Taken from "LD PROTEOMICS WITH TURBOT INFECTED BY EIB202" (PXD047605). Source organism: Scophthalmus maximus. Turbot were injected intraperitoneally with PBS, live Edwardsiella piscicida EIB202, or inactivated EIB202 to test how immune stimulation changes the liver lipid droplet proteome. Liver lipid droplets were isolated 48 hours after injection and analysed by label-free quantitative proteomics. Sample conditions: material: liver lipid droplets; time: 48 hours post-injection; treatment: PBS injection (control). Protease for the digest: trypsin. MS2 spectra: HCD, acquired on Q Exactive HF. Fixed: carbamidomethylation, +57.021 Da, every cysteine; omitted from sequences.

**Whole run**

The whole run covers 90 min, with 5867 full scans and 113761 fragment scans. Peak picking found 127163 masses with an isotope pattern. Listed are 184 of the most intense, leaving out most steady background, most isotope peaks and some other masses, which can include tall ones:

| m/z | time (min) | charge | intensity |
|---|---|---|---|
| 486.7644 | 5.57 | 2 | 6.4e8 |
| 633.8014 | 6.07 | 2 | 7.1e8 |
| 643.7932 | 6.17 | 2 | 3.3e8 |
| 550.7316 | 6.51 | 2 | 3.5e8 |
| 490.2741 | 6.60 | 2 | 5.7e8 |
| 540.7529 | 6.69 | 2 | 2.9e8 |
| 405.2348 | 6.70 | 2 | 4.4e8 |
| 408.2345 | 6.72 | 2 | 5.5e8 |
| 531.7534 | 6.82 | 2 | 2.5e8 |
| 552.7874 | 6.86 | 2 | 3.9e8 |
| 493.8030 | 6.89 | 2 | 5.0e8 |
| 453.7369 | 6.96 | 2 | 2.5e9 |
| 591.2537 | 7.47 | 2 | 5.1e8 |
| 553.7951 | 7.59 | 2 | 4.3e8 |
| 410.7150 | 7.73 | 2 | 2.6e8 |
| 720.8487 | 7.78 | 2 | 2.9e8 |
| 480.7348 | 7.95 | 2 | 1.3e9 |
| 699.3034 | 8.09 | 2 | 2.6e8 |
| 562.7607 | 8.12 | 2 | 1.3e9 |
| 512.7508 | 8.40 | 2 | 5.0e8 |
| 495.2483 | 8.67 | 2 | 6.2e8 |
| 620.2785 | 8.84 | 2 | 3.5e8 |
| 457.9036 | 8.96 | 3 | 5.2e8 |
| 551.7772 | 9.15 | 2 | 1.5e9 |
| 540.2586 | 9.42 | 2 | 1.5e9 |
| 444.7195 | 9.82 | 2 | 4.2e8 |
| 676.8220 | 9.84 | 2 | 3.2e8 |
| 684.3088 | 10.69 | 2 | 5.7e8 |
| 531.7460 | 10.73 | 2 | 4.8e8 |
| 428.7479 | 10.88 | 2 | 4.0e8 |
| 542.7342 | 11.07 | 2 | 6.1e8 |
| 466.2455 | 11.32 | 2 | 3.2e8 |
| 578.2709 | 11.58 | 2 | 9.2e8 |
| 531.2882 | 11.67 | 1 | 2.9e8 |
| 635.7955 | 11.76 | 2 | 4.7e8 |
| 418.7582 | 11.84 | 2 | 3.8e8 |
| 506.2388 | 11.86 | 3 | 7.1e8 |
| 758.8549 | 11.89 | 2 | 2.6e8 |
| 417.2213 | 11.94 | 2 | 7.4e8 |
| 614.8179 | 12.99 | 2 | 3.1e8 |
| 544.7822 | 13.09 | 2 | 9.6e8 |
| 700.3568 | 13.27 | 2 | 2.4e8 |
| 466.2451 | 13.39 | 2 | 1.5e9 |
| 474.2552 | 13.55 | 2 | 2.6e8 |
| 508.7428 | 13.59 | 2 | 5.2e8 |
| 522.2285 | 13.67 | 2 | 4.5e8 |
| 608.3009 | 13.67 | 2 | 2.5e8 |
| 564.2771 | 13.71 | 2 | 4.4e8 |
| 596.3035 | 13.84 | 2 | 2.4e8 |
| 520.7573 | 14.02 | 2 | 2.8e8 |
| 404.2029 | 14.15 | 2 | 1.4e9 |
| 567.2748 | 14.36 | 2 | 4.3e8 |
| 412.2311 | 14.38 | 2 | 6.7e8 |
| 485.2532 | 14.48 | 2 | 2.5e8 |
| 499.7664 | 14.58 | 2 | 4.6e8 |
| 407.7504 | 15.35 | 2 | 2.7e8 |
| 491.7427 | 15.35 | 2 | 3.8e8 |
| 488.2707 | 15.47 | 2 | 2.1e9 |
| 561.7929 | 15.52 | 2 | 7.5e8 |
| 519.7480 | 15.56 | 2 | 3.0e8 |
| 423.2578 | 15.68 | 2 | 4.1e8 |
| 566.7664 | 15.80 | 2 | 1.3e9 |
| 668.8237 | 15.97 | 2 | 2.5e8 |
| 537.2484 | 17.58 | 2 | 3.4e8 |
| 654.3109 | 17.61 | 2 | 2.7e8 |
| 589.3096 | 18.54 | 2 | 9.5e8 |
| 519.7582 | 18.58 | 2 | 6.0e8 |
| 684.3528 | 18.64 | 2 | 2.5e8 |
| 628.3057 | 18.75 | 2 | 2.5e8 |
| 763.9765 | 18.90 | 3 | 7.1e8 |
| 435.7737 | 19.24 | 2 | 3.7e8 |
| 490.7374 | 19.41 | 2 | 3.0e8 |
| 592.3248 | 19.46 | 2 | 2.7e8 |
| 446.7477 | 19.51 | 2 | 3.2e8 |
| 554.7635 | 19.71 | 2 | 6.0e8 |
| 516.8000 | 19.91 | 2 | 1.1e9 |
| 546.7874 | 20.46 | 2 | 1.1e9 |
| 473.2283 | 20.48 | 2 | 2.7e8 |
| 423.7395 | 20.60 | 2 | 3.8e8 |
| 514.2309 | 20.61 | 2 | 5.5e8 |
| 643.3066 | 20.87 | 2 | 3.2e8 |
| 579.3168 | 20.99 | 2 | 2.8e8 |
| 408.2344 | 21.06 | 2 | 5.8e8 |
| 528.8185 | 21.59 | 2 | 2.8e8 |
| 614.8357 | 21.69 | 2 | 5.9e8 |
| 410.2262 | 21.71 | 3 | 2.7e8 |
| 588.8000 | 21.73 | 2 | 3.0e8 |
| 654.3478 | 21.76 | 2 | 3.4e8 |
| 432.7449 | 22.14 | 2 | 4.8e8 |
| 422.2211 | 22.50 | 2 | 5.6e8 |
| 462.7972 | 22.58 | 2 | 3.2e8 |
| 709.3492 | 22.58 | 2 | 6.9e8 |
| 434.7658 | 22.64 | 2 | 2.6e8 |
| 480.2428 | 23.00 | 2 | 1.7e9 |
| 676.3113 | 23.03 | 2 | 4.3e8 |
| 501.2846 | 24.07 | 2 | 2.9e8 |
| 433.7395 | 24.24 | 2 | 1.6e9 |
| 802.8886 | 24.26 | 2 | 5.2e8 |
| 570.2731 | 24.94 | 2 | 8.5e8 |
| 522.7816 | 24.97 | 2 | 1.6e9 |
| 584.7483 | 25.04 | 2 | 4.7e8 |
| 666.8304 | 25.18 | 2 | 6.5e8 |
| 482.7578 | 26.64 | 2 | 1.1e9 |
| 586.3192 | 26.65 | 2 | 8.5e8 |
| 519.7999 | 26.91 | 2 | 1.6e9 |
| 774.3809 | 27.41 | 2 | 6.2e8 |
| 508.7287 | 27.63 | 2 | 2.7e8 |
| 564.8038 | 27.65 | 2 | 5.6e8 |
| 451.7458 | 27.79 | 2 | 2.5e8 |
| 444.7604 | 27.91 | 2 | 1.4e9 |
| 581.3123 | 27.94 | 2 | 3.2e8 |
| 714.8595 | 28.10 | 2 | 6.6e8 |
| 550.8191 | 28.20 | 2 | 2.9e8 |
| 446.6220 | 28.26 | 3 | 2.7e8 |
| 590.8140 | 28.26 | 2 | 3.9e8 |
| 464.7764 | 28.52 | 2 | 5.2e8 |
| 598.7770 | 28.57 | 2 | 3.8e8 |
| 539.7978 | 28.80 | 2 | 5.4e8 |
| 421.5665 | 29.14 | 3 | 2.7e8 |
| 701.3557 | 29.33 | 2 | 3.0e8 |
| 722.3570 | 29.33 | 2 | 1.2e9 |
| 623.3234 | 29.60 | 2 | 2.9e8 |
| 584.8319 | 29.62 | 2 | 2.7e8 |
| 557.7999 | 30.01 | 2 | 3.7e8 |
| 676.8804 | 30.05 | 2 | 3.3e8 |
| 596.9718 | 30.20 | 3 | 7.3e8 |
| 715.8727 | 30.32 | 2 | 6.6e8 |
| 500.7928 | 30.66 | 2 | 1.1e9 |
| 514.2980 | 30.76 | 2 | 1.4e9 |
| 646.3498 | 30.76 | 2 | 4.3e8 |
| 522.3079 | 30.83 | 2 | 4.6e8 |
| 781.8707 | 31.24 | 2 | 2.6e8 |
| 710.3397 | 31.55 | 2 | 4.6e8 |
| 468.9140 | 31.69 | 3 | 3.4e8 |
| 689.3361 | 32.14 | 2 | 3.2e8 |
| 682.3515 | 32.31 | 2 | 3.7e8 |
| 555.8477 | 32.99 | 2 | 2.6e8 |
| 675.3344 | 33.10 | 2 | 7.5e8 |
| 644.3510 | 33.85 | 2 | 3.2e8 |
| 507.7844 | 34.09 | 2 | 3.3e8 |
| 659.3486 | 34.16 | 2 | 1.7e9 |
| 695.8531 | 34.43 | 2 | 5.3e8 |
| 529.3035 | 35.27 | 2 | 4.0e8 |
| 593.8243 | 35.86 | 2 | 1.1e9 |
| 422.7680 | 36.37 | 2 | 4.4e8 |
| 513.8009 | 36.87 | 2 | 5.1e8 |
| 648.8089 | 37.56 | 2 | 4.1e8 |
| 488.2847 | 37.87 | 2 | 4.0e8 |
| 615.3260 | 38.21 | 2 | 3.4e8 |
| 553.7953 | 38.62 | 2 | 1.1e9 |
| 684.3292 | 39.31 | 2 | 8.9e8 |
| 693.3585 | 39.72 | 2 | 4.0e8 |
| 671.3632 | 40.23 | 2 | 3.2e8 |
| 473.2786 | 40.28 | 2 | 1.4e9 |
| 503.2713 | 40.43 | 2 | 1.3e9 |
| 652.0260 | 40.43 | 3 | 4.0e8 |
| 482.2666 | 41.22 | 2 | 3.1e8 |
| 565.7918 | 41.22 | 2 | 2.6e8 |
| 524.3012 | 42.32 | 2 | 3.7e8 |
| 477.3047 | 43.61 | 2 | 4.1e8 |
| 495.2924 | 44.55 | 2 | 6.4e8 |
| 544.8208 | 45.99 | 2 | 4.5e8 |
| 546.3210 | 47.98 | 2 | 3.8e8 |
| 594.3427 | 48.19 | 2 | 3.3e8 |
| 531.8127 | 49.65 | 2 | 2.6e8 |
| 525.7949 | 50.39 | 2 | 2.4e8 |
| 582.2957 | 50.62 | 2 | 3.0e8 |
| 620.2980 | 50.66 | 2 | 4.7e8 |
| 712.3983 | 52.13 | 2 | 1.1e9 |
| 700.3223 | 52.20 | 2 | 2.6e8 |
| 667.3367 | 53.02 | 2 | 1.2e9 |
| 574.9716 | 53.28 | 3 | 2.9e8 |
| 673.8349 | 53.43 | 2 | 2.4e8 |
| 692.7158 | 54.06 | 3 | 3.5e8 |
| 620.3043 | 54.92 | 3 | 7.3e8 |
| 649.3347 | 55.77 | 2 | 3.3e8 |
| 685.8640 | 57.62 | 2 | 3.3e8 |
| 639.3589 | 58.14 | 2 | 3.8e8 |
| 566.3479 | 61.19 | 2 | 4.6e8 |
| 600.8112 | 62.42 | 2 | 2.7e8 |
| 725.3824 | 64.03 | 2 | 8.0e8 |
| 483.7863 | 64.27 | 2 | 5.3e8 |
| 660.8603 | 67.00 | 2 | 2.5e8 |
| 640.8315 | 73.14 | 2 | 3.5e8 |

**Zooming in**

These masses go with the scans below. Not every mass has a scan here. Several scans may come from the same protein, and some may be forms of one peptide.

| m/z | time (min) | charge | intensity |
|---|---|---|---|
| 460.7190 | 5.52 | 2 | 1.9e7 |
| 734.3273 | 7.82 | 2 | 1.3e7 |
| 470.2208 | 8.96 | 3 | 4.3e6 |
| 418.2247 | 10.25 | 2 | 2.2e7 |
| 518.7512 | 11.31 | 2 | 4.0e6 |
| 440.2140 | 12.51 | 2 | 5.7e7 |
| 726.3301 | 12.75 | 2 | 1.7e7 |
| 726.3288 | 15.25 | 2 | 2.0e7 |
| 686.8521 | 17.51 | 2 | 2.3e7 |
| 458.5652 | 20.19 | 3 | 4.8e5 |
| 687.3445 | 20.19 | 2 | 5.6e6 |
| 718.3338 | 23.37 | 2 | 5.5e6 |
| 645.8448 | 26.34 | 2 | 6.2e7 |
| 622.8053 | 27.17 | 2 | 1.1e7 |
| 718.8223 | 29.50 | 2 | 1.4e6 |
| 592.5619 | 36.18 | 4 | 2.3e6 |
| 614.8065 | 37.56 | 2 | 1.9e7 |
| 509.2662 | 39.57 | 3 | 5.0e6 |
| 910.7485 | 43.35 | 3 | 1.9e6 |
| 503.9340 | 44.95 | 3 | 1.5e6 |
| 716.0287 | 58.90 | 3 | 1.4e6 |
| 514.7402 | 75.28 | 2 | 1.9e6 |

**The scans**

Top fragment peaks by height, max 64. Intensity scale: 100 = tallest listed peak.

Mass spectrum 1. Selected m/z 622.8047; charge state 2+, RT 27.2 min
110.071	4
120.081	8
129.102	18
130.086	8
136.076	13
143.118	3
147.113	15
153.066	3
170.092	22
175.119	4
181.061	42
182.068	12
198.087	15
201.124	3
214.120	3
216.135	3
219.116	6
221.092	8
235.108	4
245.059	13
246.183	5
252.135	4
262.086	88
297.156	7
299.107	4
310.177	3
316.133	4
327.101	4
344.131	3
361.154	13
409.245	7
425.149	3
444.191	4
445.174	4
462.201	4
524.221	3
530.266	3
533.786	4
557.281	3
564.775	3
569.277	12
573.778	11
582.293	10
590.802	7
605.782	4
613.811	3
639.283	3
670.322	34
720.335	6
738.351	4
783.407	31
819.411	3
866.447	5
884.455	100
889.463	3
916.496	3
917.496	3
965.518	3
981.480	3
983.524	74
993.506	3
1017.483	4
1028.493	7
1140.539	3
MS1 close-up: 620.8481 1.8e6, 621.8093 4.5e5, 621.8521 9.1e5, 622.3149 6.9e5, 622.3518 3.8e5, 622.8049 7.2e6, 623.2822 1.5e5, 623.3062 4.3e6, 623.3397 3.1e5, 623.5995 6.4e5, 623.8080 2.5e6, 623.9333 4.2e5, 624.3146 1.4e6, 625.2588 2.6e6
Labelled peaks:
ion	m/z
y1 +K	147.113
y2 +V	246.183
y3 +Y	409.245
y4 +C	569.277
y5 +T	670.322
y6 +L	783.407
y7 +T	884.455
y8 +V	983.524
b2 +NM(ox)	262.086
b3 +V	361.154
b4 +T	462.201
y1-H2O	129.102
y1-NH3	130.086
y7-H2O	866.447
y8-H2O	965.518
b2-CH4SO	198.087
b2-NH3	245.059
b3-CH4SO	297.156
b3-NH3	344.131
b4-H2O	444.191
b4-NH3	445.174
b5-H2O	557.281
prec-CH4SO++	590.802
internal VT	201.124
internal TCY	425.149
internal TCYV	524.221
imm(Y)	136.076
Candidate peptides:
- NM(ox)VTLTCYVK | 0.99
Protein: Ig-like domain-containing protein (A0A8D3AFN8)

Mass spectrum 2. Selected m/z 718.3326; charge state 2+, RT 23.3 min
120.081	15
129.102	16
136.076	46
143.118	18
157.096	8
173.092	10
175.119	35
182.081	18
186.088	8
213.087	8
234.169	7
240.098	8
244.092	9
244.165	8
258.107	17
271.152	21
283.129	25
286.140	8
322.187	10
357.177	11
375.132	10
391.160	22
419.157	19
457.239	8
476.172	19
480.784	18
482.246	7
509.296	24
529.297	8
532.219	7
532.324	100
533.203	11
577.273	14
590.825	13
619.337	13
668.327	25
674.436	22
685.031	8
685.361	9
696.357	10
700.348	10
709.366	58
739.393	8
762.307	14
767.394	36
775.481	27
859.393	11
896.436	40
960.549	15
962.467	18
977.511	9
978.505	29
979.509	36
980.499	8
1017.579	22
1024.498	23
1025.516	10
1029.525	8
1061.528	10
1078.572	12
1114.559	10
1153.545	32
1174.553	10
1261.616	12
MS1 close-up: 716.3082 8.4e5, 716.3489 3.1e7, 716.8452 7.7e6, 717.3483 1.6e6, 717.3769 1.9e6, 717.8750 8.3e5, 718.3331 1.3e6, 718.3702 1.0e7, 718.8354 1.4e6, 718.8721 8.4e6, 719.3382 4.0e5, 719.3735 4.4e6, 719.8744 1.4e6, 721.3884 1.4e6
Labelled peaks:
ion	m/z
y5	529.297
y10	962.467
y11 +V	1061.528
b2 +NE	244.092
b3 +M	375.132
y1-H2O	129.102
y12-H2O	1174.553
Candidate peptides:
- NEMVGASMSPVGEK | 0.90
Protein: Ig-like domain-containing protein (A0A8D3AFN8)

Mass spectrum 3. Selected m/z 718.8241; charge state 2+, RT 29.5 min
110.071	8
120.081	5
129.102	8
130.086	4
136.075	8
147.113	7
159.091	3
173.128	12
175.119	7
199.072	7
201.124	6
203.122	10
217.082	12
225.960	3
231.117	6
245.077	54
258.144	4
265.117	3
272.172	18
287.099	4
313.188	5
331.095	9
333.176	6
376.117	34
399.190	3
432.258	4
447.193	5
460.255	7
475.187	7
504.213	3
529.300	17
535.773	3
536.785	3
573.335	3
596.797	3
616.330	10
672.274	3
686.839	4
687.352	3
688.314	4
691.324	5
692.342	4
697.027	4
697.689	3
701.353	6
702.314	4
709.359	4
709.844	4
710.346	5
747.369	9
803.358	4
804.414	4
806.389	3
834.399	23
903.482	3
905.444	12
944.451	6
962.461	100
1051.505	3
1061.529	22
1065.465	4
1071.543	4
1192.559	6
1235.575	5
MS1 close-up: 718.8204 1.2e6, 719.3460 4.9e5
Against scan 2, this peptide measures about 0.98 Da heavier. Shared peaks include that scan's y5, y10 and y11. Shifted by that mass: that scan's b2 to 245.077, b3 to 376.117.
Labelled peaks:
ion	m/z
y1 +K	147.113
y3 +GE	333.176
y5 +PV	529.300
y6 +S	616.330
y7 +M	747.369
y8 +S	834.399
y9 +A	905.444
y10 +G	962.461
y11 +V	1061.529
y12 +M	1192.559
y12++	596.797
b2 +N(deam)E	245.077
b3 +M	376.117
b4 +V	475.187
y1-H2O	129.102
y1-NH3	130.086
y2-H2O	258.144
y10-H2O	944.451
b7-H2O	672.274
a2	217.082
a4	447.193
internal MV-CO	203.122
internal MV	231.117
Candidate peptides:
- N(deam)EMVGASMSPVGEK | 0.98
Protein: Ig-like domain-containing protein (A0A8D3AFN8)

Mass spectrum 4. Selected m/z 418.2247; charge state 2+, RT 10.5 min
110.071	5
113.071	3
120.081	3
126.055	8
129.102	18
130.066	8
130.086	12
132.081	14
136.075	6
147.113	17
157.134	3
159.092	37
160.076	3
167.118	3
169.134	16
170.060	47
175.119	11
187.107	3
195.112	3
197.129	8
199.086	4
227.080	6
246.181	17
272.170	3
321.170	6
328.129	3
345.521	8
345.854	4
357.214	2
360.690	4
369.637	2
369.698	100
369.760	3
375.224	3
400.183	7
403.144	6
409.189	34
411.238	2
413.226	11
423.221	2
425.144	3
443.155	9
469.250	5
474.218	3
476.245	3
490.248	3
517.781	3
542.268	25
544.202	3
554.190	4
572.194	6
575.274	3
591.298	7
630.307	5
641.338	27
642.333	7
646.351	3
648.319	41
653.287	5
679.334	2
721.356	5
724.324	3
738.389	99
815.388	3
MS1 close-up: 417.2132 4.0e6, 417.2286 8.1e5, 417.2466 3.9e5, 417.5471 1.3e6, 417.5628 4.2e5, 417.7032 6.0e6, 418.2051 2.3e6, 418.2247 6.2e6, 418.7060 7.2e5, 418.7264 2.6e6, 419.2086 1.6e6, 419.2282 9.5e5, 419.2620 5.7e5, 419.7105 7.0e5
Labelled peaks:
ion	m/z
y1 +R	175.119
y3 +HT	413.226
y4 +E	542.268
y5 +V	641.338
y5++	321.170
y6 +P	738.389
y6++	369.698
b2 +PP	195.112
b4 +VE	423.221
y6-NH3	721.356
y6-H2O++	360.690
a2	167.118
internal PV-CO	169.134
internal PV	197.129
imm(H)	110.071
Candidate peptides:
- PPVEHTR | 0.95
Protein: Ig-like domain-containing protein (A0A8D3AFN8)

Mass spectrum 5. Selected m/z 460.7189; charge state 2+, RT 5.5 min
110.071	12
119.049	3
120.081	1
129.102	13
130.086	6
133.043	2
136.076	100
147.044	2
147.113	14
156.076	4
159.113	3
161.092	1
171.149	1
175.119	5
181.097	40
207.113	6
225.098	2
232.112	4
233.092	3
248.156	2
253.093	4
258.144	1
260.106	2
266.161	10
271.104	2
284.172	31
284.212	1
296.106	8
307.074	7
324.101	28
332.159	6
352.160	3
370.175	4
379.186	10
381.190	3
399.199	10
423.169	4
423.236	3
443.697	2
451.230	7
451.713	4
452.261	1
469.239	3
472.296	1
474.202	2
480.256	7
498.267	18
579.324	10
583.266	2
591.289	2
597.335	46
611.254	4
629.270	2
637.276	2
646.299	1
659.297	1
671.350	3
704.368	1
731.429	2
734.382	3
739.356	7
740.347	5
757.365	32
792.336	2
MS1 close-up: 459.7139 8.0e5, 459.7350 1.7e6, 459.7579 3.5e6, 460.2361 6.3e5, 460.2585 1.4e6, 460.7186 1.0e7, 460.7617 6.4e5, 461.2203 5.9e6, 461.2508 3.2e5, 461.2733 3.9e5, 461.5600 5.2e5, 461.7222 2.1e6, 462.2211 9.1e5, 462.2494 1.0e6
Labelled peaks:
ion	m/z
y1 +K	147.113
y2 +H	284.172
y3 +D	399.199
y4 +V	498.267
y5 +V	597.335
y6 +C	757.365
y6++	379.186
b2 +YC	324.101
b3 +V	423.169
y1-H2O	129.102
y1-NH3	130.086
y2-H2O	266.161
y3-H2O	381.190
y4-H2O	480.256
y5-H2O	579.324
y6-H2O	739.356
a2	296.106
prec-H2O++	451.713
internal DH-CO	225.098
internal CV-CO	232.112
internal DH	253.093
internal CV	260.106
internal VDH	352.160
internal VVDH	451.230
internal CVVD	474.202
imm(H)	110.071
imm(C(cam))	133.043
imm(Y)	136.076
Candidate peptides:
- YCVVDHK | 0.99
Protein: Ig-like domain-containing protein (A0A8D3AFN8)

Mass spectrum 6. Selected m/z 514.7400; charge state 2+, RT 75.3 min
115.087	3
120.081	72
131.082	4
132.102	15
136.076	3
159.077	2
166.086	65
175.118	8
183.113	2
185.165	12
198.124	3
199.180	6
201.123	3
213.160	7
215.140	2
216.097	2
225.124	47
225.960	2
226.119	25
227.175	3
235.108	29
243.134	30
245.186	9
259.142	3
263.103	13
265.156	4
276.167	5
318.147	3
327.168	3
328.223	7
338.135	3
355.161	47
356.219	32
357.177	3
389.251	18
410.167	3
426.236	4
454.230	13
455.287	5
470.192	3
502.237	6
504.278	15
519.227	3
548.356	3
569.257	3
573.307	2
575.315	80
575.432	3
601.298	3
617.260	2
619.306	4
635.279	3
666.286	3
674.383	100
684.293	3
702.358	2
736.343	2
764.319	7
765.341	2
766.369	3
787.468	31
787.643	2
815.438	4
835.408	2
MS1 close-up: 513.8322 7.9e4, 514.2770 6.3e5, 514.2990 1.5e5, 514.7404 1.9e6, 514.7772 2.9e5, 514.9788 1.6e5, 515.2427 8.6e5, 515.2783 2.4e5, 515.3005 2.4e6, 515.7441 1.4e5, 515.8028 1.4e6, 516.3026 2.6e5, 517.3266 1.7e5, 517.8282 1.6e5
Labelled peaks:
ion	m/z
y1 +F	166.086
y2 +V	265.156
y5 +PQE	619.306
y6 +F	766.369
b2 +DF	263.103
b3 +F	410.167
b5 +PQ	635.279
b6 +E	764.319
y5-H2O	601.298
b5-H2O	617.260
a2	235.108
internal PQE	355.161
internal QEV	357.177
internal PQEV	454.230
imm(F)	120.081
Candidate peptides:
- DFFPQEVF | 0.95
Protein: Ig-like domain-containing protein (A0A8D3AFN8)

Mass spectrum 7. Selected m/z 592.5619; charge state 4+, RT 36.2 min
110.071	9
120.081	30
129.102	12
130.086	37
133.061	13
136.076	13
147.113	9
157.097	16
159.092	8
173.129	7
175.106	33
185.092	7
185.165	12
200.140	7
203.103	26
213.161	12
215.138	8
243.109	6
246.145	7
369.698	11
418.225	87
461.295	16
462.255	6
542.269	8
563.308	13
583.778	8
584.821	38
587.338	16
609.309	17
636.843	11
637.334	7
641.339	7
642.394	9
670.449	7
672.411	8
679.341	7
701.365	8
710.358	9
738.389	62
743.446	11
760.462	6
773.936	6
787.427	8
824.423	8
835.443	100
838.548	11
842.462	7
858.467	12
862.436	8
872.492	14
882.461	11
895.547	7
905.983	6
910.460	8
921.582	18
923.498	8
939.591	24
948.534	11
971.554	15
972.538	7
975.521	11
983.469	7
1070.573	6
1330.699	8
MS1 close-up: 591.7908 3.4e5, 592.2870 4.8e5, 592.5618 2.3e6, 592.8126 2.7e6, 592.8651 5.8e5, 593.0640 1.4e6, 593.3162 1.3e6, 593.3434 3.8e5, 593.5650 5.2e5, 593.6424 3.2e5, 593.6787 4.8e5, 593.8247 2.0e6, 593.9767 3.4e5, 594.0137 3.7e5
Against scan 4, this peptide measures about 1531.78 Da heavier. Shared peaks include scan 4's y4, y5, y6 and y6++.
Labelled peaks:
ion	m/z
y4	542.269
y5 +V	641.339
y6 +P	738.389
y6++	369.698
y7 +P	835.443
y7++	418.225
y8 +L	948.534
b2 +TT	203.103
b8	842.462
b11++ +PSV	563.308
b12++ +F	636.843
b13++ +M(ox)	710.358
b2-H2O	185.092
a2	175.106
internal GGQ	243.109
imm(H)	110.071
imm(F)	120.081
Candidate peptides:
- TTGGQIQRPSVFM(ox)LPPVEHTR | 0.90
Protein: Ig-like domain-containing protein (A0A8D3AFN8)

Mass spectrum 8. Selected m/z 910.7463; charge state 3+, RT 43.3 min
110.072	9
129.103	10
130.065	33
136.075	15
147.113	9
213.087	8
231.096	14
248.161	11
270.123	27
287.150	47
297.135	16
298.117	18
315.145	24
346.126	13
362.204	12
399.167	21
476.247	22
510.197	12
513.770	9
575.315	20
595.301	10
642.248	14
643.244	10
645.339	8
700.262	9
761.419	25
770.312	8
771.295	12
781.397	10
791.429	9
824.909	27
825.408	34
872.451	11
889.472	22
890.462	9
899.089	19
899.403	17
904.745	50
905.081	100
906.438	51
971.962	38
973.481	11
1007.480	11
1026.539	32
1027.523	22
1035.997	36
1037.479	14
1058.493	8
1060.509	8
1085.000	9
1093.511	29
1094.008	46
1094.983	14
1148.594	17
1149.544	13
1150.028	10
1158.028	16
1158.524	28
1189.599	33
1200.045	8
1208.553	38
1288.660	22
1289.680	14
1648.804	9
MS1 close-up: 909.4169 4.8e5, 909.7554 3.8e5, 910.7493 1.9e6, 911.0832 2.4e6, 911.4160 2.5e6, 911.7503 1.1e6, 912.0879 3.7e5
Labelled peaks:
ion	m/z
y1 +K	147.113
y2 +T	248.161
y3 +N	362.204
y4 +N	476.247
y5 +V	575.315
y7 +SV	761.419
y8 +Q	889.472
y9 +H	1026.539
y9++	513.770
y10 +Y	1189.599
y10++	595.301
y11 +V	1288.660
y13++ +CI	781.397
y14 +S	1648.804
y14++	824.909
y15++ +Y	906.438
y16++ +M	971.962
y17++ +A	1007.480
y18++ +G	1035.997
y19++ +D	1093.511
y20++ +E	1158.028
y21++ +T	1208.553
b2 +QW	315.145
y1-H2O	129.103
y8-NH3	872.451
y19-NH3++	1085.000
y21-NH3++	1200.045
b2-H2O	297.135
b2-NH3	298.117
b3-NH3	399.167
b5-H2O	642.248
b5-NH3	643.244
b6-NH3	700.262
b7-H2O	770.312
b7-NH3	771.295
a2	287.150
prec-H2O+++	904.745
prec-NH3+++	905.081
internal TE-H2O	213.087
internal TE	231.096
internal TED	346.126
imm(H)	110.072
imm(Y)	136.075
y14++ isotope	825.408
y19++ isotope	1094.008
y20++ isotope	1158.524
Candidate peptides:
- QWTEDGAMYSCIVYHQSVVNNTK | 0.99
Protein: Ig-like domain-containing protein (A0A8D3AFN8)

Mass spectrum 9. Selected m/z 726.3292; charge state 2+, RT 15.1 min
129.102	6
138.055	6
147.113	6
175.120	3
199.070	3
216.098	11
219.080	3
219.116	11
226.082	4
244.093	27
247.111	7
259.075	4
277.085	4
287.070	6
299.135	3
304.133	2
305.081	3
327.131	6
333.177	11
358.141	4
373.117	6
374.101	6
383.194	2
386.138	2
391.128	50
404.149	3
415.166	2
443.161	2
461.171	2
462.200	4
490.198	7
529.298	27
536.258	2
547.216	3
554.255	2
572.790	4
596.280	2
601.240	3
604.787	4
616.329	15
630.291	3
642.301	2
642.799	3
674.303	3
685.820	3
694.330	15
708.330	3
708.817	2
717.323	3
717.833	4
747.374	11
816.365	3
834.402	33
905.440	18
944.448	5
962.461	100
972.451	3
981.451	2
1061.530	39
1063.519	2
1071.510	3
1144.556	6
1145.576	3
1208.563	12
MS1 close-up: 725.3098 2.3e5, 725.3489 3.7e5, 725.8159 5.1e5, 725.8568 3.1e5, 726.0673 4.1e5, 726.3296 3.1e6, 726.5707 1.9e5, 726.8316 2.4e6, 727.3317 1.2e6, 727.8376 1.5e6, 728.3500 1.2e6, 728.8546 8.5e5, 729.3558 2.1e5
Against scan 2, this peptide measures about 15.99 Da heavier. Recurring here: that scan's b2, y5, y10 and y11. Moved by the same mass: scan 2's b3 to 391.128.
Labelled peaks:
ion	m/z
y1 +K	147.113
y3 +GE	333.177
y5 +PV	529.298
y6 +S	616.329
y7 +M	747.374
y8 +S	834.402
y9 +A	905.440
y10 +G	962.461
y11 +V	1061.530
y12 +M(ox)	1208.563
y12++	604.787
b2 +NE	244.093
b3 +M(ox)	391.128
b4 +V	490.198
b5 +G	547.216
y1-H2O	129.102
y10-H2O	944.448
y12-CH4SO++	572.790
b2-H2O	226.082
b3-CH4SO	327.131
b3-H2O	373.117
b3-NH3	374.101
b6-CH4SO	554.255
a2	216.098
a4	462.200
prec-CH4SO++	694.330
prec-H2O++	717.323
internal SM	219.080
internal M(ox)V-CO	219.116
internal M(ox)V	247.111
internal EM(ox)-H2O	259.075
internal EM(ox)	277.085
internal M(ox)VG	304.133
internal PVGE	383.194
Candidate peptides:
- NEM(ox)VGASMSPVGEK | 0.99
Protein: Ig-like domain-containing protein (A0A8D3AFN8)

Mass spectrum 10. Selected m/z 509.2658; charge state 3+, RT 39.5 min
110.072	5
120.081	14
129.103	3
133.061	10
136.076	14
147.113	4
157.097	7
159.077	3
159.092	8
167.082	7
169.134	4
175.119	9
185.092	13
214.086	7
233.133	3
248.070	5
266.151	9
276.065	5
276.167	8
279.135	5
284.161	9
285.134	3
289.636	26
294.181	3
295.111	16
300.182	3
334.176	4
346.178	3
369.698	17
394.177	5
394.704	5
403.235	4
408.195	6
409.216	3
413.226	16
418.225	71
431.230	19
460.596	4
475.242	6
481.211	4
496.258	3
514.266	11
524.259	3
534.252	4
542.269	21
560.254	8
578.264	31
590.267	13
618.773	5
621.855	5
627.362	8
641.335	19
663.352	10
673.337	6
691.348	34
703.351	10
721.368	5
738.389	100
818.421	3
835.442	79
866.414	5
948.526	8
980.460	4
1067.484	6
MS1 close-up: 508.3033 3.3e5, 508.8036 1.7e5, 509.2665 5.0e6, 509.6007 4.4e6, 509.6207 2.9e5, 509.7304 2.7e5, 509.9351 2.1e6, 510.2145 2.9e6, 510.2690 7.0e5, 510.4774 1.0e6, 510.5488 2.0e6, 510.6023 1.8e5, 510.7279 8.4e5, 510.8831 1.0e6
Relative to scan 7, the neutral mass is about 841.44 Da lighter. The peaks in common include that scan's y4, y5, y6, y6++, y7, y7++ and y8.
Labelled peaks:
ion	m/z
y1 +R	175.119
y2 +T	276.167
y3 +H	413.226
y4 +E	542.269
y5 +V	641.335
y6 +P	738.389
y6++	369.698
y7 +P	835.442
y7++	418.225
y8 +L	948.526
b2 +PS	185.092
b3 +V	284.161
b4 +F	431.230
b5 +M(ox)	578.264
b6 +L	691.348
y4-H2O	524.259
y6-NH3	721.368
y7-NH3	818.421
y7-H2O++	409.216
b2-H2O	167.082
b3-H2O	266.151
b5-CH4SO	514.266
b5-H2O	560.254
b6-H2O	673.337
a2	157.097
a4	403.235
a6	663.352
internal PPV	294.181
internal FM(ox)	295.111
internal SVF	334.176
internal VFM(ox)	394.177
internal FM(ox)L	408.195
internal SVFM(ox)	481.211
imm(H)	110.072
imm(F)	120.081
Candidate peptides:
- PSVFM(ox)LPPVEHTR | 0.99
Protein: Ig-like domain-containing protein (A0A8D3AFN8)

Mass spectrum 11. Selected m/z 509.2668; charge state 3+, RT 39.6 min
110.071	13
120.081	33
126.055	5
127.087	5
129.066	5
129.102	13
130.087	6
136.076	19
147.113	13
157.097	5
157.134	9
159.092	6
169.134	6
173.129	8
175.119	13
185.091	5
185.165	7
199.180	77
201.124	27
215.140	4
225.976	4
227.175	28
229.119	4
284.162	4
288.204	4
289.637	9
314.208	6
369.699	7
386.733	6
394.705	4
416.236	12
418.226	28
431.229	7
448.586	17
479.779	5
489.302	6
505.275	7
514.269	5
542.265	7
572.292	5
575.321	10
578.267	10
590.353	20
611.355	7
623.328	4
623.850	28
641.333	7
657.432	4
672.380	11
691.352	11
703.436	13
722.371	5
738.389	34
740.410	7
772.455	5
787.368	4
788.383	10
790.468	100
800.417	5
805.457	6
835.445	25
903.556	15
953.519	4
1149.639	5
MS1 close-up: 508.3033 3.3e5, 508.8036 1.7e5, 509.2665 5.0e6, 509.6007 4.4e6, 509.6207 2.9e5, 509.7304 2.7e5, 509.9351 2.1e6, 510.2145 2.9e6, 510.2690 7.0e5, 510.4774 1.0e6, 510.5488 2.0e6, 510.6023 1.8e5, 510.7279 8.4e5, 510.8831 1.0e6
The same precursor as scan 10 and at about the same time. Recurring here: that scan's b6, y1, y4, y5, y6, y6++, y7 and y7++.
Labelled peaks:
ion	m/z
y1 +R	175.119
y4 +EHT	542.265
y5 +V	641.333
y6 +P	738.389
y6++	369.699
y7 +P	835.445
y7++	418.226
b2 +PS	185.091
b3 +V	284.162
b4 +F	431.229
b5 +M(ox)	578.267
b6 +L	691.352
y5-H2O	623.328
b5-CH4SO	514.269
a2	157.097
imm(H)	110.071
imm(F)	120.081
Candidate peptides:
- PSVFM(ox)LPPVEHTR | 0.99
Protein: Ig-like domain-containing protein (A0A8D3AFN8)

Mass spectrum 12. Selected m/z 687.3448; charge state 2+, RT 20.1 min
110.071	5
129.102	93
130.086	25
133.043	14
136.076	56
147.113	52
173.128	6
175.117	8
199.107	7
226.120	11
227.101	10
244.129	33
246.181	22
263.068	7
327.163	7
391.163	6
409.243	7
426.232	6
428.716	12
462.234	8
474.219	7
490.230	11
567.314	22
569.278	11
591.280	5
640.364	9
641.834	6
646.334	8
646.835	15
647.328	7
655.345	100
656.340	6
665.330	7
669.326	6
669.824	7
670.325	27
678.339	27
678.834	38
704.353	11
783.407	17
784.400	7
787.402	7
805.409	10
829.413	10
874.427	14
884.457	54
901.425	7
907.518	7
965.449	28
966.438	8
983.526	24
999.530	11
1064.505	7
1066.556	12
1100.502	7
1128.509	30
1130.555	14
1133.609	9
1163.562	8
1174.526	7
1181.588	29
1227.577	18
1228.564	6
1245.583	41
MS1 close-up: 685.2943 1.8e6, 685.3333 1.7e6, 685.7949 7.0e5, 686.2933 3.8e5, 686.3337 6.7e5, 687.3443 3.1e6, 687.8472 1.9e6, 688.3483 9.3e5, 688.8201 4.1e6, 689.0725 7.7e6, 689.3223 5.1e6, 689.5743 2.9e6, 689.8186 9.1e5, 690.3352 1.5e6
Compared with scan 1, the neutral mass is about 129.08 Da heavier. Shared peaks include scan 1's y1, y2, y3, y4, y5, y6, y7 and y8. Shifted by that mass: that scan's b2 to 391.163 (b3 here), b3 to 490.230 (b4 here), b4 to 591.280 (b5 here).
Labelled peaks:
ion	m/z
y1 +K	147.113
y2 +V	246.181
y3 +Y	409.243
y4 +C	569.278
y5 +T	670.325
y6 +L	783.407
y7 +T	884.457
y8 +V	983.526
y9 +M(ox)	1130.555
y10 +N(deam)	1245.583
b2 +KN(deam)	244.129
b3 +M(ox)	391.163
b4 +V	490.230
b5 +T	591.280
b6 +L	704.353
b7 +T	805.409
b8 +C	965.449
b9 +Y	1128.509
b10 +V	1227.577
y1-H2O	129.102
y1-NH3	130.086
y9-CH4SO	1066.556
y10-CH4SO	1181.588
y10-NH3	1228.564
b2-H2O	226.120
b2-NH3	227.101
b4-CH4SO	426.232
b6-CH4SO	640.364
b7-H2O	787.402
b8-H2O++	474.219
b9-CH4SO	1064.505
a4	462.234
prec-CH4SO++	655.345
prec-H2O++	678.339
prec-NH3++	678.834
internal N(deam)M(ox)	263.068
imm(C(cam))	133.043
imm(Y)	136.076
Candidate peptides:
- KN(deam)M(ox)VTLTCYVK | 0.99
Protein: Ig-like domain-containing protein (A0A8D3AFN8)

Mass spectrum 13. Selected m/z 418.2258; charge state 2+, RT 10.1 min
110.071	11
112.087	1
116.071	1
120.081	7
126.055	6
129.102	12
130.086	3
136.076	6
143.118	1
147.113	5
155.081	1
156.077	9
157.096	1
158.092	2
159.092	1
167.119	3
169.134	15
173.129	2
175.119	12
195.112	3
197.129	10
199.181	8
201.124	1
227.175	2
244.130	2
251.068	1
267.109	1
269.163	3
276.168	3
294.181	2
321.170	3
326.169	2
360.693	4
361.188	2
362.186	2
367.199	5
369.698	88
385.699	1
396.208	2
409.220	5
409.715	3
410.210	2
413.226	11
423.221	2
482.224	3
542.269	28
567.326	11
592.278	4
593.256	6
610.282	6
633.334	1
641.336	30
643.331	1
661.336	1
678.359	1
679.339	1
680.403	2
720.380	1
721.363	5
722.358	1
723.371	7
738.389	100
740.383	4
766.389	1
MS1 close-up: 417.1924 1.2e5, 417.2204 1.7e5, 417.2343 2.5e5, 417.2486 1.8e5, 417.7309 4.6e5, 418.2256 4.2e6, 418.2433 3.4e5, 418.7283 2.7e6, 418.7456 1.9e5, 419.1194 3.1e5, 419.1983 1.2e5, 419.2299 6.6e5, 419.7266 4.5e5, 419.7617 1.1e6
Same precursor as scan 4 and at about the same time. The peaks in common include that scan's b4, y1, y3, y4, y5, y5++, y6 and y6++.
Labelled peaks:
ion	m/z
y1 +R	175.119
y2 +T	276.168
y3 +H	413.226
y4 +E	542.269
y5 +V	641.336
y5++	321.170
y6 +P	738.389
y6++	369.698
b2 +PP	195.112
b3 +V	294.181
b4 +E	423.221
b6 +HT	661.336
y1-NH3	158.092
y6-H2O	720.380
y6-NH3	721.363
y6-H2O++	360.693
y6-NH3++	361.188
a2	167.119
a6	633.334
prec-H2O++	409.220
prec-NH3++	409.715
internal PV-CO	169.134
internal PV	197.129
internal EH	267.109
internal PVE	326.169
imm(H)	110.071
imm(R-NH3)	112.087
Candidate peptides:
- PPVEHTR | 0.99
Protein: Ig-like domain-containing protein (A0A8D3AFN8)

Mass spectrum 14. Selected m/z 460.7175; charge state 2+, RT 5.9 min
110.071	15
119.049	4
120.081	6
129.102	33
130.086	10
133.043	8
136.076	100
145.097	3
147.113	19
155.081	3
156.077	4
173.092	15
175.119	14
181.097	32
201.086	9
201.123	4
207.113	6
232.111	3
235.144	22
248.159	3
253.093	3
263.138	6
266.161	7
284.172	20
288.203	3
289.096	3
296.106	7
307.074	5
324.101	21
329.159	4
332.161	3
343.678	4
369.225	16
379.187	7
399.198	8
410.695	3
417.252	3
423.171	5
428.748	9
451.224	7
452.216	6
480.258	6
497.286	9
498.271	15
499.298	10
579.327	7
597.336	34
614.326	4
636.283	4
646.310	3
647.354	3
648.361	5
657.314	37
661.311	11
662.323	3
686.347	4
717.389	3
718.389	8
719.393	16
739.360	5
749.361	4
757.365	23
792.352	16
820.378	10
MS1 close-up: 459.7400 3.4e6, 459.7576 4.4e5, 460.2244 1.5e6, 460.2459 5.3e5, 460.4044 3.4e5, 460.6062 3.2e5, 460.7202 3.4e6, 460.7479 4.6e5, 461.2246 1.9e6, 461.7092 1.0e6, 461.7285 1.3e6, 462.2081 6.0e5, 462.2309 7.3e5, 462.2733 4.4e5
Same precursor as scan 5 and at about the same time. Recurring here: that scan's b3, y1, y2, y3, y4, y5, y6 and y6++.
Labelled peaks:
ion	m/z
y1 +K	147.113
y2 +H	284.172
y3 +D	399.198
y4 +V	498.271
y5 +V	597.336
y6 +C	757.365
y6++	379.187
b2 +YC	324.101
b3 +V	423.171
y1-H2O	129.102
y1-NH3	130.086
y2-H2O	266.161
y4-H2O	480.258
y5-H2O	579.327
y6-H2O	739.360
a2	296.106
internal DH	253.093
imm(H)	110.071
imm(C(cam))	133.043
imm(Y)	136.076
Candidate peptides:
- YCVVDHK | 0.99
Protein: Ig-like domain-containing protein (A0A8D3AFN8)

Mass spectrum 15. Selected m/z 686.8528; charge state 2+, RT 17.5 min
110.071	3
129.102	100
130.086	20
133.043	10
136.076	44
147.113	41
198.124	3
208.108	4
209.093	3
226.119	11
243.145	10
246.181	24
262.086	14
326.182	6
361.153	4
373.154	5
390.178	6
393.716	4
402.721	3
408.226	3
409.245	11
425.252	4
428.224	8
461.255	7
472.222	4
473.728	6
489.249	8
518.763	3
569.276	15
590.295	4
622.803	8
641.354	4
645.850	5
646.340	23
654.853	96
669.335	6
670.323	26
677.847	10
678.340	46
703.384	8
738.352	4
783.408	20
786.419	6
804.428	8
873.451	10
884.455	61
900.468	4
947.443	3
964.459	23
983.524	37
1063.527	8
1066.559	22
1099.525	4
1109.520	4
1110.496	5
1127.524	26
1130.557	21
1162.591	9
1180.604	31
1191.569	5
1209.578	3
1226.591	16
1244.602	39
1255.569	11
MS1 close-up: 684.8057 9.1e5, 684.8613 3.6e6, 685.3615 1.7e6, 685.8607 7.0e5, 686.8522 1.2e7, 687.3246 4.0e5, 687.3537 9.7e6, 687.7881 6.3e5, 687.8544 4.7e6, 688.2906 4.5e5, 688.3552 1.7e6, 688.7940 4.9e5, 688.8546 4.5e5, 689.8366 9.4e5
Relative to scan 12, the neutral mass is about 0.98 Da lighter. Recurring here: that scan's y2, y3, y4, y5, y6, y7, y8 and y9. Shifted by that mass: scan 12's b2 to 243.145, b3 to 390.178, b4 to 489.249, b5 to 590.295, b6 to 703.384.
Labelled peaks:
ion	m/z
y1 +K	147.113
y2 +V	246.181
y3 +Y	409.245
y4 +C	569.276
y5 +T	670.323
y6 +L	783.408
y7 +T	884.455
y8 +V	983.524
y9 +M(ox)	1130.557
y10 +N	1244.602
y10++	622.803
b2 +KN	243.145
b3 +M(ox)	390.178
b4 +V	489.249
b5 +T	590.295
b6 +L	703.384
b7 +T	804.428
b7++	402.721
b8 +C	964.459
b9 +Y	1127.524
b10 +V	1226.591
y1-H2O	129.102
y1-NH3	130.086
y9-CH4SO	1066.559
y10-CH4SO	1180.604
b2-NH3	226.119
b3-CH4SO	326.182
b3-NH3	373.154
b4-CH4SO	425.252
b4-NH3	472.222
b7-H2O	786.419
b7-H2O++	393.716
b8-H2O++	473.728
b9-CH4SO	1063.527
b9-H2O	1109.520
b9-NH3	1110.496
b10-CH4SO	1162.591
a4	461.255
a9	1099.525
prec-CH4SO++	654.853
prec-H2O++	677.847
prec-NH3++	678.340
internal NM(ox)	262.086
internal NM(ox)V	361.153
imm(C(cam))	133.043
imm(Y)	136.076
Candidate peptides:
- KNM(ox)VTLTCYVK | 0.99
Protein: Ig-like domain-containing protein (A0A8D3AFN8)

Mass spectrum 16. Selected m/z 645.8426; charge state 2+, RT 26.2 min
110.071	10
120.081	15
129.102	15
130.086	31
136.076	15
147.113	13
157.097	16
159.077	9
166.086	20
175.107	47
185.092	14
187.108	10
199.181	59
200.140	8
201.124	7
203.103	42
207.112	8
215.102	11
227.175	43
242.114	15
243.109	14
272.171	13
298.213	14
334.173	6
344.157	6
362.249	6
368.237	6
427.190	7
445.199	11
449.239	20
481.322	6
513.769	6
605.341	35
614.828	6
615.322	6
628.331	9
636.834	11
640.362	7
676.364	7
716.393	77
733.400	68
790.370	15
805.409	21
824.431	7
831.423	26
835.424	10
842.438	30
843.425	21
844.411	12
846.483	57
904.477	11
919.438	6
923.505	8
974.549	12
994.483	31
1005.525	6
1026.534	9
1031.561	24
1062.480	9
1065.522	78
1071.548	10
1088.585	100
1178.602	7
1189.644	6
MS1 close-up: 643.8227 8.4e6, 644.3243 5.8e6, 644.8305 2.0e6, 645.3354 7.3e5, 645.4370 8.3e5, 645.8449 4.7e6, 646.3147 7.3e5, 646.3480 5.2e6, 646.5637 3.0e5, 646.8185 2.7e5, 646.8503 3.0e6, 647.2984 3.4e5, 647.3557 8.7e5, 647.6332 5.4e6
Labelled peaks:
ion	m/z
y1 +F	166.086
y4 +PSV	449.239
y5 +R	605.341
y6 +Q	733.400
y7 +I	846.483
y8 +Q	974.549
y9 +G	1031.561
y10 +G	1088.585
b2 +TT	203.103
b5 +GGQ	445.199
b10	1026.534
b10++	513.769
y3-H2O	334.173
y10-NH3	1071.548
b2-H2O	185.092
b3-H2O	242.114
b5-H2O	427.190
b8-H2O	824.431
a2	175.107
prec-H2O++	636.834
internal TG	159.077
internal SV	187.108
internal GGQ	243.109
internal TGGQ	344.157
imm(F)	120.081
Candidate peptides:
- TTGGQIQRPSVF | 0.99
Protein: Ig-like domain-containing protein (A0A8D3AFN8)

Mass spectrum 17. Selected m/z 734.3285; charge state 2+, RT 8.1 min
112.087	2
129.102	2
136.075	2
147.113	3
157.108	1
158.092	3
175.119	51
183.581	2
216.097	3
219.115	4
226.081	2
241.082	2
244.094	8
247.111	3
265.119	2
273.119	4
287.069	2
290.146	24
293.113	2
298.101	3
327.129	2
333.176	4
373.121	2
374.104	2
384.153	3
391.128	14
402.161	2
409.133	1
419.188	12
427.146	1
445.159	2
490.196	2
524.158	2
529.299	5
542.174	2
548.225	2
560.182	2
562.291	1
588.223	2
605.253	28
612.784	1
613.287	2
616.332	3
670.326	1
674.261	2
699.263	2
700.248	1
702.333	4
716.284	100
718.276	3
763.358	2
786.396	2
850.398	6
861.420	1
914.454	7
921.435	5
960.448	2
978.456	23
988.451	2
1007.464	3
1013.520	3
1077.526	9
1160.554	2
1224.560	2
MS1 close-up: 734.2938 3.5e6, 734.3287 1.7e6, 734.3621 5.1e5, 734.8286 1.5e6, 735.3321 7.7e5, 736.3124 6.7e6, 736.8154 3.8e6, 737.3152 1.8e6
Relative to scan 9, the neutral mass is about 16.00 Da heavier. Recurring here: that scan's b2, b3, b4, y1, y3, y5 and y6. Shifted by that mass: that scan's y7 to 763.358, y8 to 850.398, y9 to 921.435, y10 to 978.456, y11 to 1077.526.
Labelled peaks:
ion	m/z
y1 +K	147.113
y3 +GE	333.176
y5 +PV	529.299
y6 +S	616.332
y7 +M(ox)	763.358
y8 +S	850.398
y9 +A	921.435
y10 +G	978.456
y11 +V	1077.526
y12 +M(ox)	1224.560
y12++	612.784
b2 +NE	244.094
b3 +M(ox)	391.128
b4 +V	490.196
y1-H2O	129.102
y8-CH4SO	786.396
y10-CH4SO	914.454
y10-H2O	960.448
y11-CH4SO	1013.520
y12-CH4SO	1160.554
b2-H2O	226.081
b3-CH4SO	327.129
b3-H2O	373.121
b3-NH3	374.104
a2	216.097
y12++ isotope	613.287
Candidate peptides:
- NEM(ox)VGASM(ox)SPVGEK | 0.99
Protein: Ig-like domain-containing protein (A0A8D3AFN8)

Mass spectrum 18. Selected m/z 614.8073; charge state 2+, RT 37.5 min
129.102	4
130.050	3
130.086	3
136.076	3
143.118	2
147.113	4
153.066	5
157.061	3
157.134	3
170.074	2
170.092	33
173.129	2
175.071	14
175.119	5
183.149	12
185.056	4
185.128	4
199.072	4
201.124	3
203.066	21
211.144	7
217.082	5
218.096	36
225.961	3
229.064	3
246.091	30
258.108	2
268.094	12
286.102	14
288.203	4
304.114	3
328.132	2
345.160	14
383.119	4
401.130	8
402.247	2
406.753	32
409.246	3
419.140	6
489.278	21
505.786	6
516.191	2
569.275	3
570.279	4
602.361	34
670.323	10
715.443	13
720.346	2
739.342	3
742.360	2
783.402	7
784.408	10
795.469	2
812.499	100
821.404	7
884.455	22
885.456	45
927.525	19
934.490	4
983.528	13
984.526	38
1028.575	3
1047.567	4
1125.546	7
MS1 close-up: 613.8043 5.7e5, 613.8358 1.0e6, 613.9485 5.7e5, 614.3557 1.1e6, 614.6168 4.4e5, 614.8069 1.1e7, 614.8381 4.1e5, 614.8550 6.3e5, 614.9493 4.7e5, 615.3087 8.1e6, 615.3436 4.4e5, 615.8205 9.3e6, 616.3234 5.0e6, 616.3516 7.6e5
Against scan 1, this peptide measures about 15.99 Da lighter. The peaks in common include scan 1's y1, y3, y4, y5, y6, y7 and y8. Moved by the same mass: that scan's b2 to 246.091, b3 to 345.160.
Labelled peaks:
ion	m/z
y1 +K	147.113
y3 +YV	409.246
y4 +C	569.275
y5 +T	670.323
y6 +L	783.402
y7 +T	884.455
y8 +V	983.528
b2 +NM	246.091
b3 +V	345.160
y1-H2O	129.102
y1-NH3	130.086
b2-NH3	229.064
b3-NH3	328.132
a2	218.096
imm(Y)	136.076
Candidate peptides:
- NMVTLTCYVK | 0.99
Protein: Ig-like domain-containing protein (A0A8D3AFN8)

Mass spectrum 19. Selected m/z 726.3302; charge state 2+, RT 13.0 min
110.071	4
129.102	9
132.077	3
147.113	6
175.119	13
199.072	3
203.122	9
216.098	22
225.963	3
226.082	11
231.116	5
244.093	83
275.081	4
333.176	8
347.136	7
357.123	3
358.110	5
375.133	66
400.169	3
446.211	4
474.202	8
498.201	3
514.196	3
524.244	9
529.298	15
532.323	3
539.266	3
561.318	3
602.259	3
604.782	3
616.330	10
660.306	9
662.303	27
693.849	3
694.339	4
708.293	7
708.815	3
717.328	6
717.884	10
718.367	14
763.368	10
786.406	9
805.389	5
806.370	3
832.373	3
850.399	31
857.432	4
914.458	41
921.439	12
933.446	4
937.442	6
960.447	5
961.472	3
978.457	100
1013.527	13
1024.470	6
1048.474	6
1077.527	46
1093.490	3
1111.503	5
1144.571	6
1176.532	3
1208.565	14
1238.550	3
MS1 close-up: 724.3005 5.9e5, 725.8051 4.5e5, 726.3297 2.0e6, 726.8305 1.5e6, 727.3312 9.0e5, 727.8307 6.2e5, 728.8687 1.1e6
The same precursor as scan 9, but 2 min earlier. A modification may sit on another residue here, which would move the fragments between the two sites. Shared peaks include that scan's b2, y1, y3, y5, y6, y12 and y12++.
Labelled peaks:
ion	m/z
y1 +K	147.113
y3 +GE	333.176
y5 +PV	529.298
y6 +S	616.330
y7 +M(ox)	763.368
y8 +S	850.399
y9 +A	921.439
y10 +G	978.457
y11 +V	1077.527
y11++	539.266
y12 +M	1208.565
y12++	604.782
b2 +NE	244.093
b3 +M	375.133
b4 +V	474.202
b6 +GA	602.259
y1-H2O	129.102
y9-CH4SO	857.432
y10-CH4SO	914.458
y10-H2O	960.447
y11-CH4SO	1013.527
y12-CH4SO	1144.571
y13-H2O++	660.306
b2-H2O	226.082
b3-H2O	357.123
b3-NH3	358.110
b5-NH3	514.196
a2	216.098
a3	347.136
prec-H2O++	717.328
internal MV-CO	203.122
internal MV	231.116
Candidate peptides:
- NEMVGASM(ox)SPVGEK | 0.99
Protein: Ig-like domain-containing protein (A0A8D3AFN8)

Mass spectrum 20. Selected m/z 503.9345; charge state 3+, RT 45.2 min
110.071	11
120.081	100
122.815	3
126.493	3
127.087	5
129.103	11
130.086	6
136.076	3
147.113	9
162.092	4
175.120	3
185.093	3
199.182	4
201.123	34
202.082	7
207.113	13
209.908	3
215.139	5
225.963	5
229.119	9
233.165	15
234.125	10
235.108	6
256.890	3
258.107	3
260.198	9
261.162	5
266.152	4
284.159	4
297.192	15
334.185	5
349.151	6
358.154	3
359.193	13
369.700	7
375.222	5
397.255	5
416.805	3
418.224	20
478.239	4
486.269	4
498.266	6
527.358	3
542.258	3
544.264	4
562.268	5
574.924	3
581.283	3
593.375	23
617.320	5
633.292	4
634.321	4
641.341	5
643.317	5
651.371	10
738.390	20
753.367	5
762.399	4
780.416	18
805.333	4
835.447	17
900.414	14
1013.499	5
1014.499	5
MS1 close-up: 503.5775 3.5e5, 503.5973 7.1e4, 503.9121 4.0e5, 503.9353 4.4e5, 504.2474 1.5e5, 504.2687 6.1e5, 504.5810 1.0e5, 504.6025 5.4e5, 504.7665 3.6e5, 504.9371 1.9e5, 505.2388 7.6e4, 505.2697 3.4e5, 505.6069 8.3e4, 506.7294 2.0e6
Against scan 10, this peptide measures about 15.99 Da lighter. The peaks in common include scan 10's b3, y1, y4, y5, y6, y6++, y7 and y7++. Shifted by that mass: scan 10's b5 to 562.268.
Labelled peaks:
ion	m/z
y1 +R	175.120
y3++ +HT	207.113
y4 +E	542.258
y5 +V	641.341
y6 +P	738.390
y6++	369.700
y7 +P	835.447
y7++	418.224
b2 +PS	185.093
b3 +V	284.159
b5 +FM	562.268
b3-H2O	266.152
b5-H2O	544.264
prec-NH3+++	498.266
imm(H)	110.071
imm(F)	120.081
Candidate peptides:
- PSVFMLPPVEHTR | 0.99
Protein: Ig-like domain-containing protein (A0A8D3AFN8)

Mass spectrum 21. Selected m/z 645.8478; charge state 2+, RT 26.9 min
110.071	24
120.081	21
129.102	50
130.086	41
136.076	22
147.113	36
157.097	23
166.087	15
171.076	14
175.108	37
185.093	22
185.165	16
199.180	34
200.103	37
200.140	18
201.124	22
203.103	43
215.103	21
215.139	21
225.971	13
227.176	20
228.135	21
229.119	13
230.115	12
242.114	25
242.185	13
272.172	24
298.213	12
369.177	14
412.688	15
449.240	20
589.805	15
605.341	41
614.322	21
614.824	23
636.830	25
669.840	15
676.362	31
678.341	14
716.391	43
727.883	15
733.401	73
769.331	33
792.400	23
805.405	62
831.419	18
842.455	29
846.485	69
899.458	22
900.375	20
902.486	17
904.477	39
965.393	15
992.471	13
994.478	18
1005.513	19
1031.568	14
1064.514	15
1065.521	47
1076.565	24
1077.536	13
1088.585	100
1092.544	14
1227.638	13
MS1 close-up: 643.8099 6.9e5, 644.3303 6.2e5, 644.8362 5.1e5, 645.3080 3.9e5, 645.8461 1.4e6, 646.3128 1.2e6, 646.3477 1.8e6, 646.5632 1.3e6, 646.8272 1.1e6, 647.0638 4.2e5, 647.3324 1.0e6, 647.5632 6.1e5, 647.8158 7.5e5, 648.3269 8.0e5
The same precursor as scan 16. Shared peaks include scan 16's b2, y1, y4, y5, y6, y7, y9 and y10.
Labelled peaks:
ion	m/z
y1 +F	166.087
y4 +PSV	449.240
y5 +R	605.341
y6 +Q	733.401
y7 +I	846.485
y9 +GQ	1031.568
y10 +G	1088.585
b2 +TT	203.103
b8	842.455
b2-H2O	185.093
b3-H2O	242.114
a2	175.108
imm(F)	120.081
Candidate peptides:
- TTGGQIQRPSVF | 0.99
Protein: Ig-like domain-containing protein (A0A8D3AFN8)

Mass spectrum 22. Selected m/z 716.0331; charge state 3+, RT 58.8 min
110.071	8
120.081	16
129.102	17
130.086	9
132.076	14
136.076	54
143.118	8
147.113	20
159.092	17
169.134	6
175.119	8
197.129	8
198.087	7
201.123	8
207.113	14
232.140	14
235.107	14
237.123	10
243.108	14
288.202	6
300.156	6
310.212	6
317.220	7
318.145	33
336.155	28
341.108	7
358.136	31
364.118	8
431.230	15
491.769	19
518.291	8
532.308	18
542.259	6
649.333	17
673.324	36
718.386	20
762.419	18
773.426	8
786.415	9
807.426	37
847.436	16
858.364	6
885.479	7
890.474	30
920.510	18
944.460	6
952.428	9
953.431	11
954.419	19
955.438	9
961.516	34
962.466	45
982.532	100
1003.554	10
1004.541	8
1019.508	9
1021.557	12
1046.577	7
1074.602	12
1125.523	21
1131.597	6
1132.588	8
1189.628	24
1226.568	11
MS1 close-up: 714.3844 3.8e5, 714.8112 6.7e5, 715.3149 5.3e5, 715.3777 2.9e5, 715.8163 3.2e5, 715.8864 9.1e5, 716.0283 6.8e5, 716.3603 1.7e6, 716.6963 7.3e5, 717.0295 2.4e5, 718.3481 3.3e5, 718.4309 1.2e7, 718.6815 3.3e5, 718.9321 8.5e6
Labelled peaks:
ion	m/z
y1 +K	147.113
y3 +GI	317.220
y5 +SQ	532.308
y6 +W	718.386
y7 +E	847.436
y8 +D	962.466
y9 +Y	1125.523
y10 +T	1226.568
b7	807.426
b8 +I	920.510
b9 +T	1021.557
y1-H2O	129.102
y1-NH3	130.086
y8-H2O	944.460
b9-H2O	1003.554
b9-NH3	1004.541
imm(Y)	136.076
imm(W)	159.092
Candidate peptides:
- KYSLSLDITYDEWSQGIK | 0.90
Protein: Ig-like domain-containing protein (A0A8D3AFN8)

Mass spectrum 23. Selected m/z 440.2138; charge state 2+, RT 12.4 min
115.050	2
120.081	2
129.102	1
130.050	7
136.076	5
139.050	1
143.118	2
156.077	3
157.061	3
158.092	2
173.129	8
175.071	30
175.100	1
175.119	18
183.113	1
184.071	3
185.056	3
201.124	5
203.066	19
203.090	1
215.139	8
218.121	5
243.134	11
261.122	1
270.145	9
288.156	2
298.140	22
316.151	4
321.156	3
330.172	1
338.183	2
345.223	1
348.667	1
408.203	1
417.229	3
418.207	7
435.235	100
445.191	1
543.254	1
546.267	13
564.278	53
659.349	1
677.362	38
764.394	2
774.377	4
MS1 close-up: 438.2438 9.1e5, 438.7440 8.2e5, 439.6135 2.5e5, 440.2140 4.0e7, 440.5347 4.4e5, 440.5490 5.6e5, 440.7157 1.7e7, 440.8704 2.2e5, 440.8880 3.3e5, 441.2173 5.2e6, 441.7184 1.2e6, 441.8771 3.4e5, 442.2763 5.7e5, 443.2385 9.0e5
Labelled peaks:
ion	m/z
y1 +R	175.119
y2 +Y	338.183
y3 +P	435.235
y4 +E	564.278
y5 +L	677.362
y6 +S	764.394
b2 +DS	203.066
b3 +L	316.151
b4 +E	445.191
y1-NH3	158.092
y2-NH3	321.156
y3-NH3	418.207
y4-H2O	546.267
y5-H2O	659.349
b2-H2O	185.056
b3-H2O	298.140
a2	175.071
a3	288.156
internal SL-CO	173.129
internal SL-H2O	183.113
internal SL	201.124
internal LE-CO	215.139
internal LE	243.134
internal PY	261.122
imm(Y)	136.076
Candidate peptides:
- DSLEPYR | 0.99
Protein: Ig-like domain-containing protein (A0A8D3AFN8)

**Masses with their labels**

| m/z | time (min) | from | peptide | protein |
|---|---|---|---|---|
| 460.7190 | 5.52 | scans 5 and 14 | YCVVDHK | Ig-like domain-containing protein (A0A8D3AFN8) |
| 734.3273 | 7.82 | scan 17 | NEM(ox)VGASM(ox)SPVGEK | Ig-like domain-containing protein (A0A8D3AFN8) |
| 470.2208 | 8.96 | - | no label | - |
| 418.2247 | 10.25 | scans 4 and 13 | PPVEHTR | Ig-like domain-containing protein (A0A8D3AFN8) |
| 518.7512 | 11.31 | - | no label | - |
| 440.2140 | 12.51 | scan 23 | DSLEPYR | Ig-like domain-containing protein (A0A8D3AFN8) |
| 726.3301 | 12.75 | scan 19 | NEMVGASM(ox)SPVGEK | Ig-like domain-containing protein (A0A8D3AFN8) |
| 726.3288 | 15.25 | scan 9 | NEM(ox)VGASMSPVGEK | Ig-like domain-containing protein (A0A8D3AFN8) |
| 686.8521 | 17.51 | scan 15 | KNM(ox)VTLTCYVK | Ig-like domain-containing protein (A0A8D3AFN8) |
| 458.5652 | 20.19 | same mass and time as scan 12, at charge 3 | KN(deam)M(ox)VTLTCYVK | Ig-like domain-containing protein (A0A8D3AFN8) |
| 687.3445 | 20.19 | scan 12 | KN(deam)M(ox)VTLTCYVK | Ig-like domain-containing protein (A0A8D3AFN8) |
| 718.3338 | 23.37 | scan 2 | NEMVGASMSPVGEK | Ig-like domain-containing protein (A0A8D3AFN8) |
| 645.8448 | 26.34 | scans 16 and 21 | TTGGQIQRPSVF | Ig-like domain-containing protein (A0A8D3AFN8) |
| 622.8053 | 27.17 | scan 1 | NM(ox)VTLTCYVK | Ig-like domain-containing protein (A0A8D3AFN8) |
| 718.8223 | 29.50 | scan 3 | N(deam)EMVGASMSPVGEK | Ig-like domain-containing protein (A0A8D3AFN8) |
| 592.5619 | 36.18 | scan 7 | TTGGQIQRPSVFM(ox)LPPVEHTR | Ig-like domain-containing protein (A0A8D3AFN8) |
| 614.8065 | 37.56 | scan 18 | NMVTLTCYVK | Ig-like domain-containing protein (A0A8D3AFN8) |
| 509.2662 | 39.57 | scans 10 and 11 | PSVFM(ox)LPPVEHTR | Ig-like domain-containing protein (A0A8D3AFN8) |
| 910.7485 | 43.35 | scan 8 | QWTEDGAMYSCIVYHQSVVNNTK | Ig-like domain-containing protein (A0A8D3AFN8) |
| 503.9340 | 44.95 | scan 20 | PSVFMLPPVEHTR | Ig-like domain-containing protein (A0A8D3AFN8) |
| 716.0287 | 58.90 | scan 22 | KYSLSLDITYDEWSQGIK | Ig-like domain-containing protein (A0A8D3AFN8) |
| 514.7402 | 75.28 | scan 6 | DFFPQEVF | Ig-like domain-containing protein (A0A8D3AFN8) |

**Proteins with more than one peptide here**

- Scans 1, 2, 3, 4, 5, 6, 7, 8, 9, 10, 11, 12, 13, 14, 15, 16, 17, 18, 19, 20, 21, 22 and 23: 12 peptides of Ig-like domain-containing protein (A0A8D3AFN8). These scans cover residues 399-412, 414-431, 433-446, 452-491 and 531-553 of its 583 residues.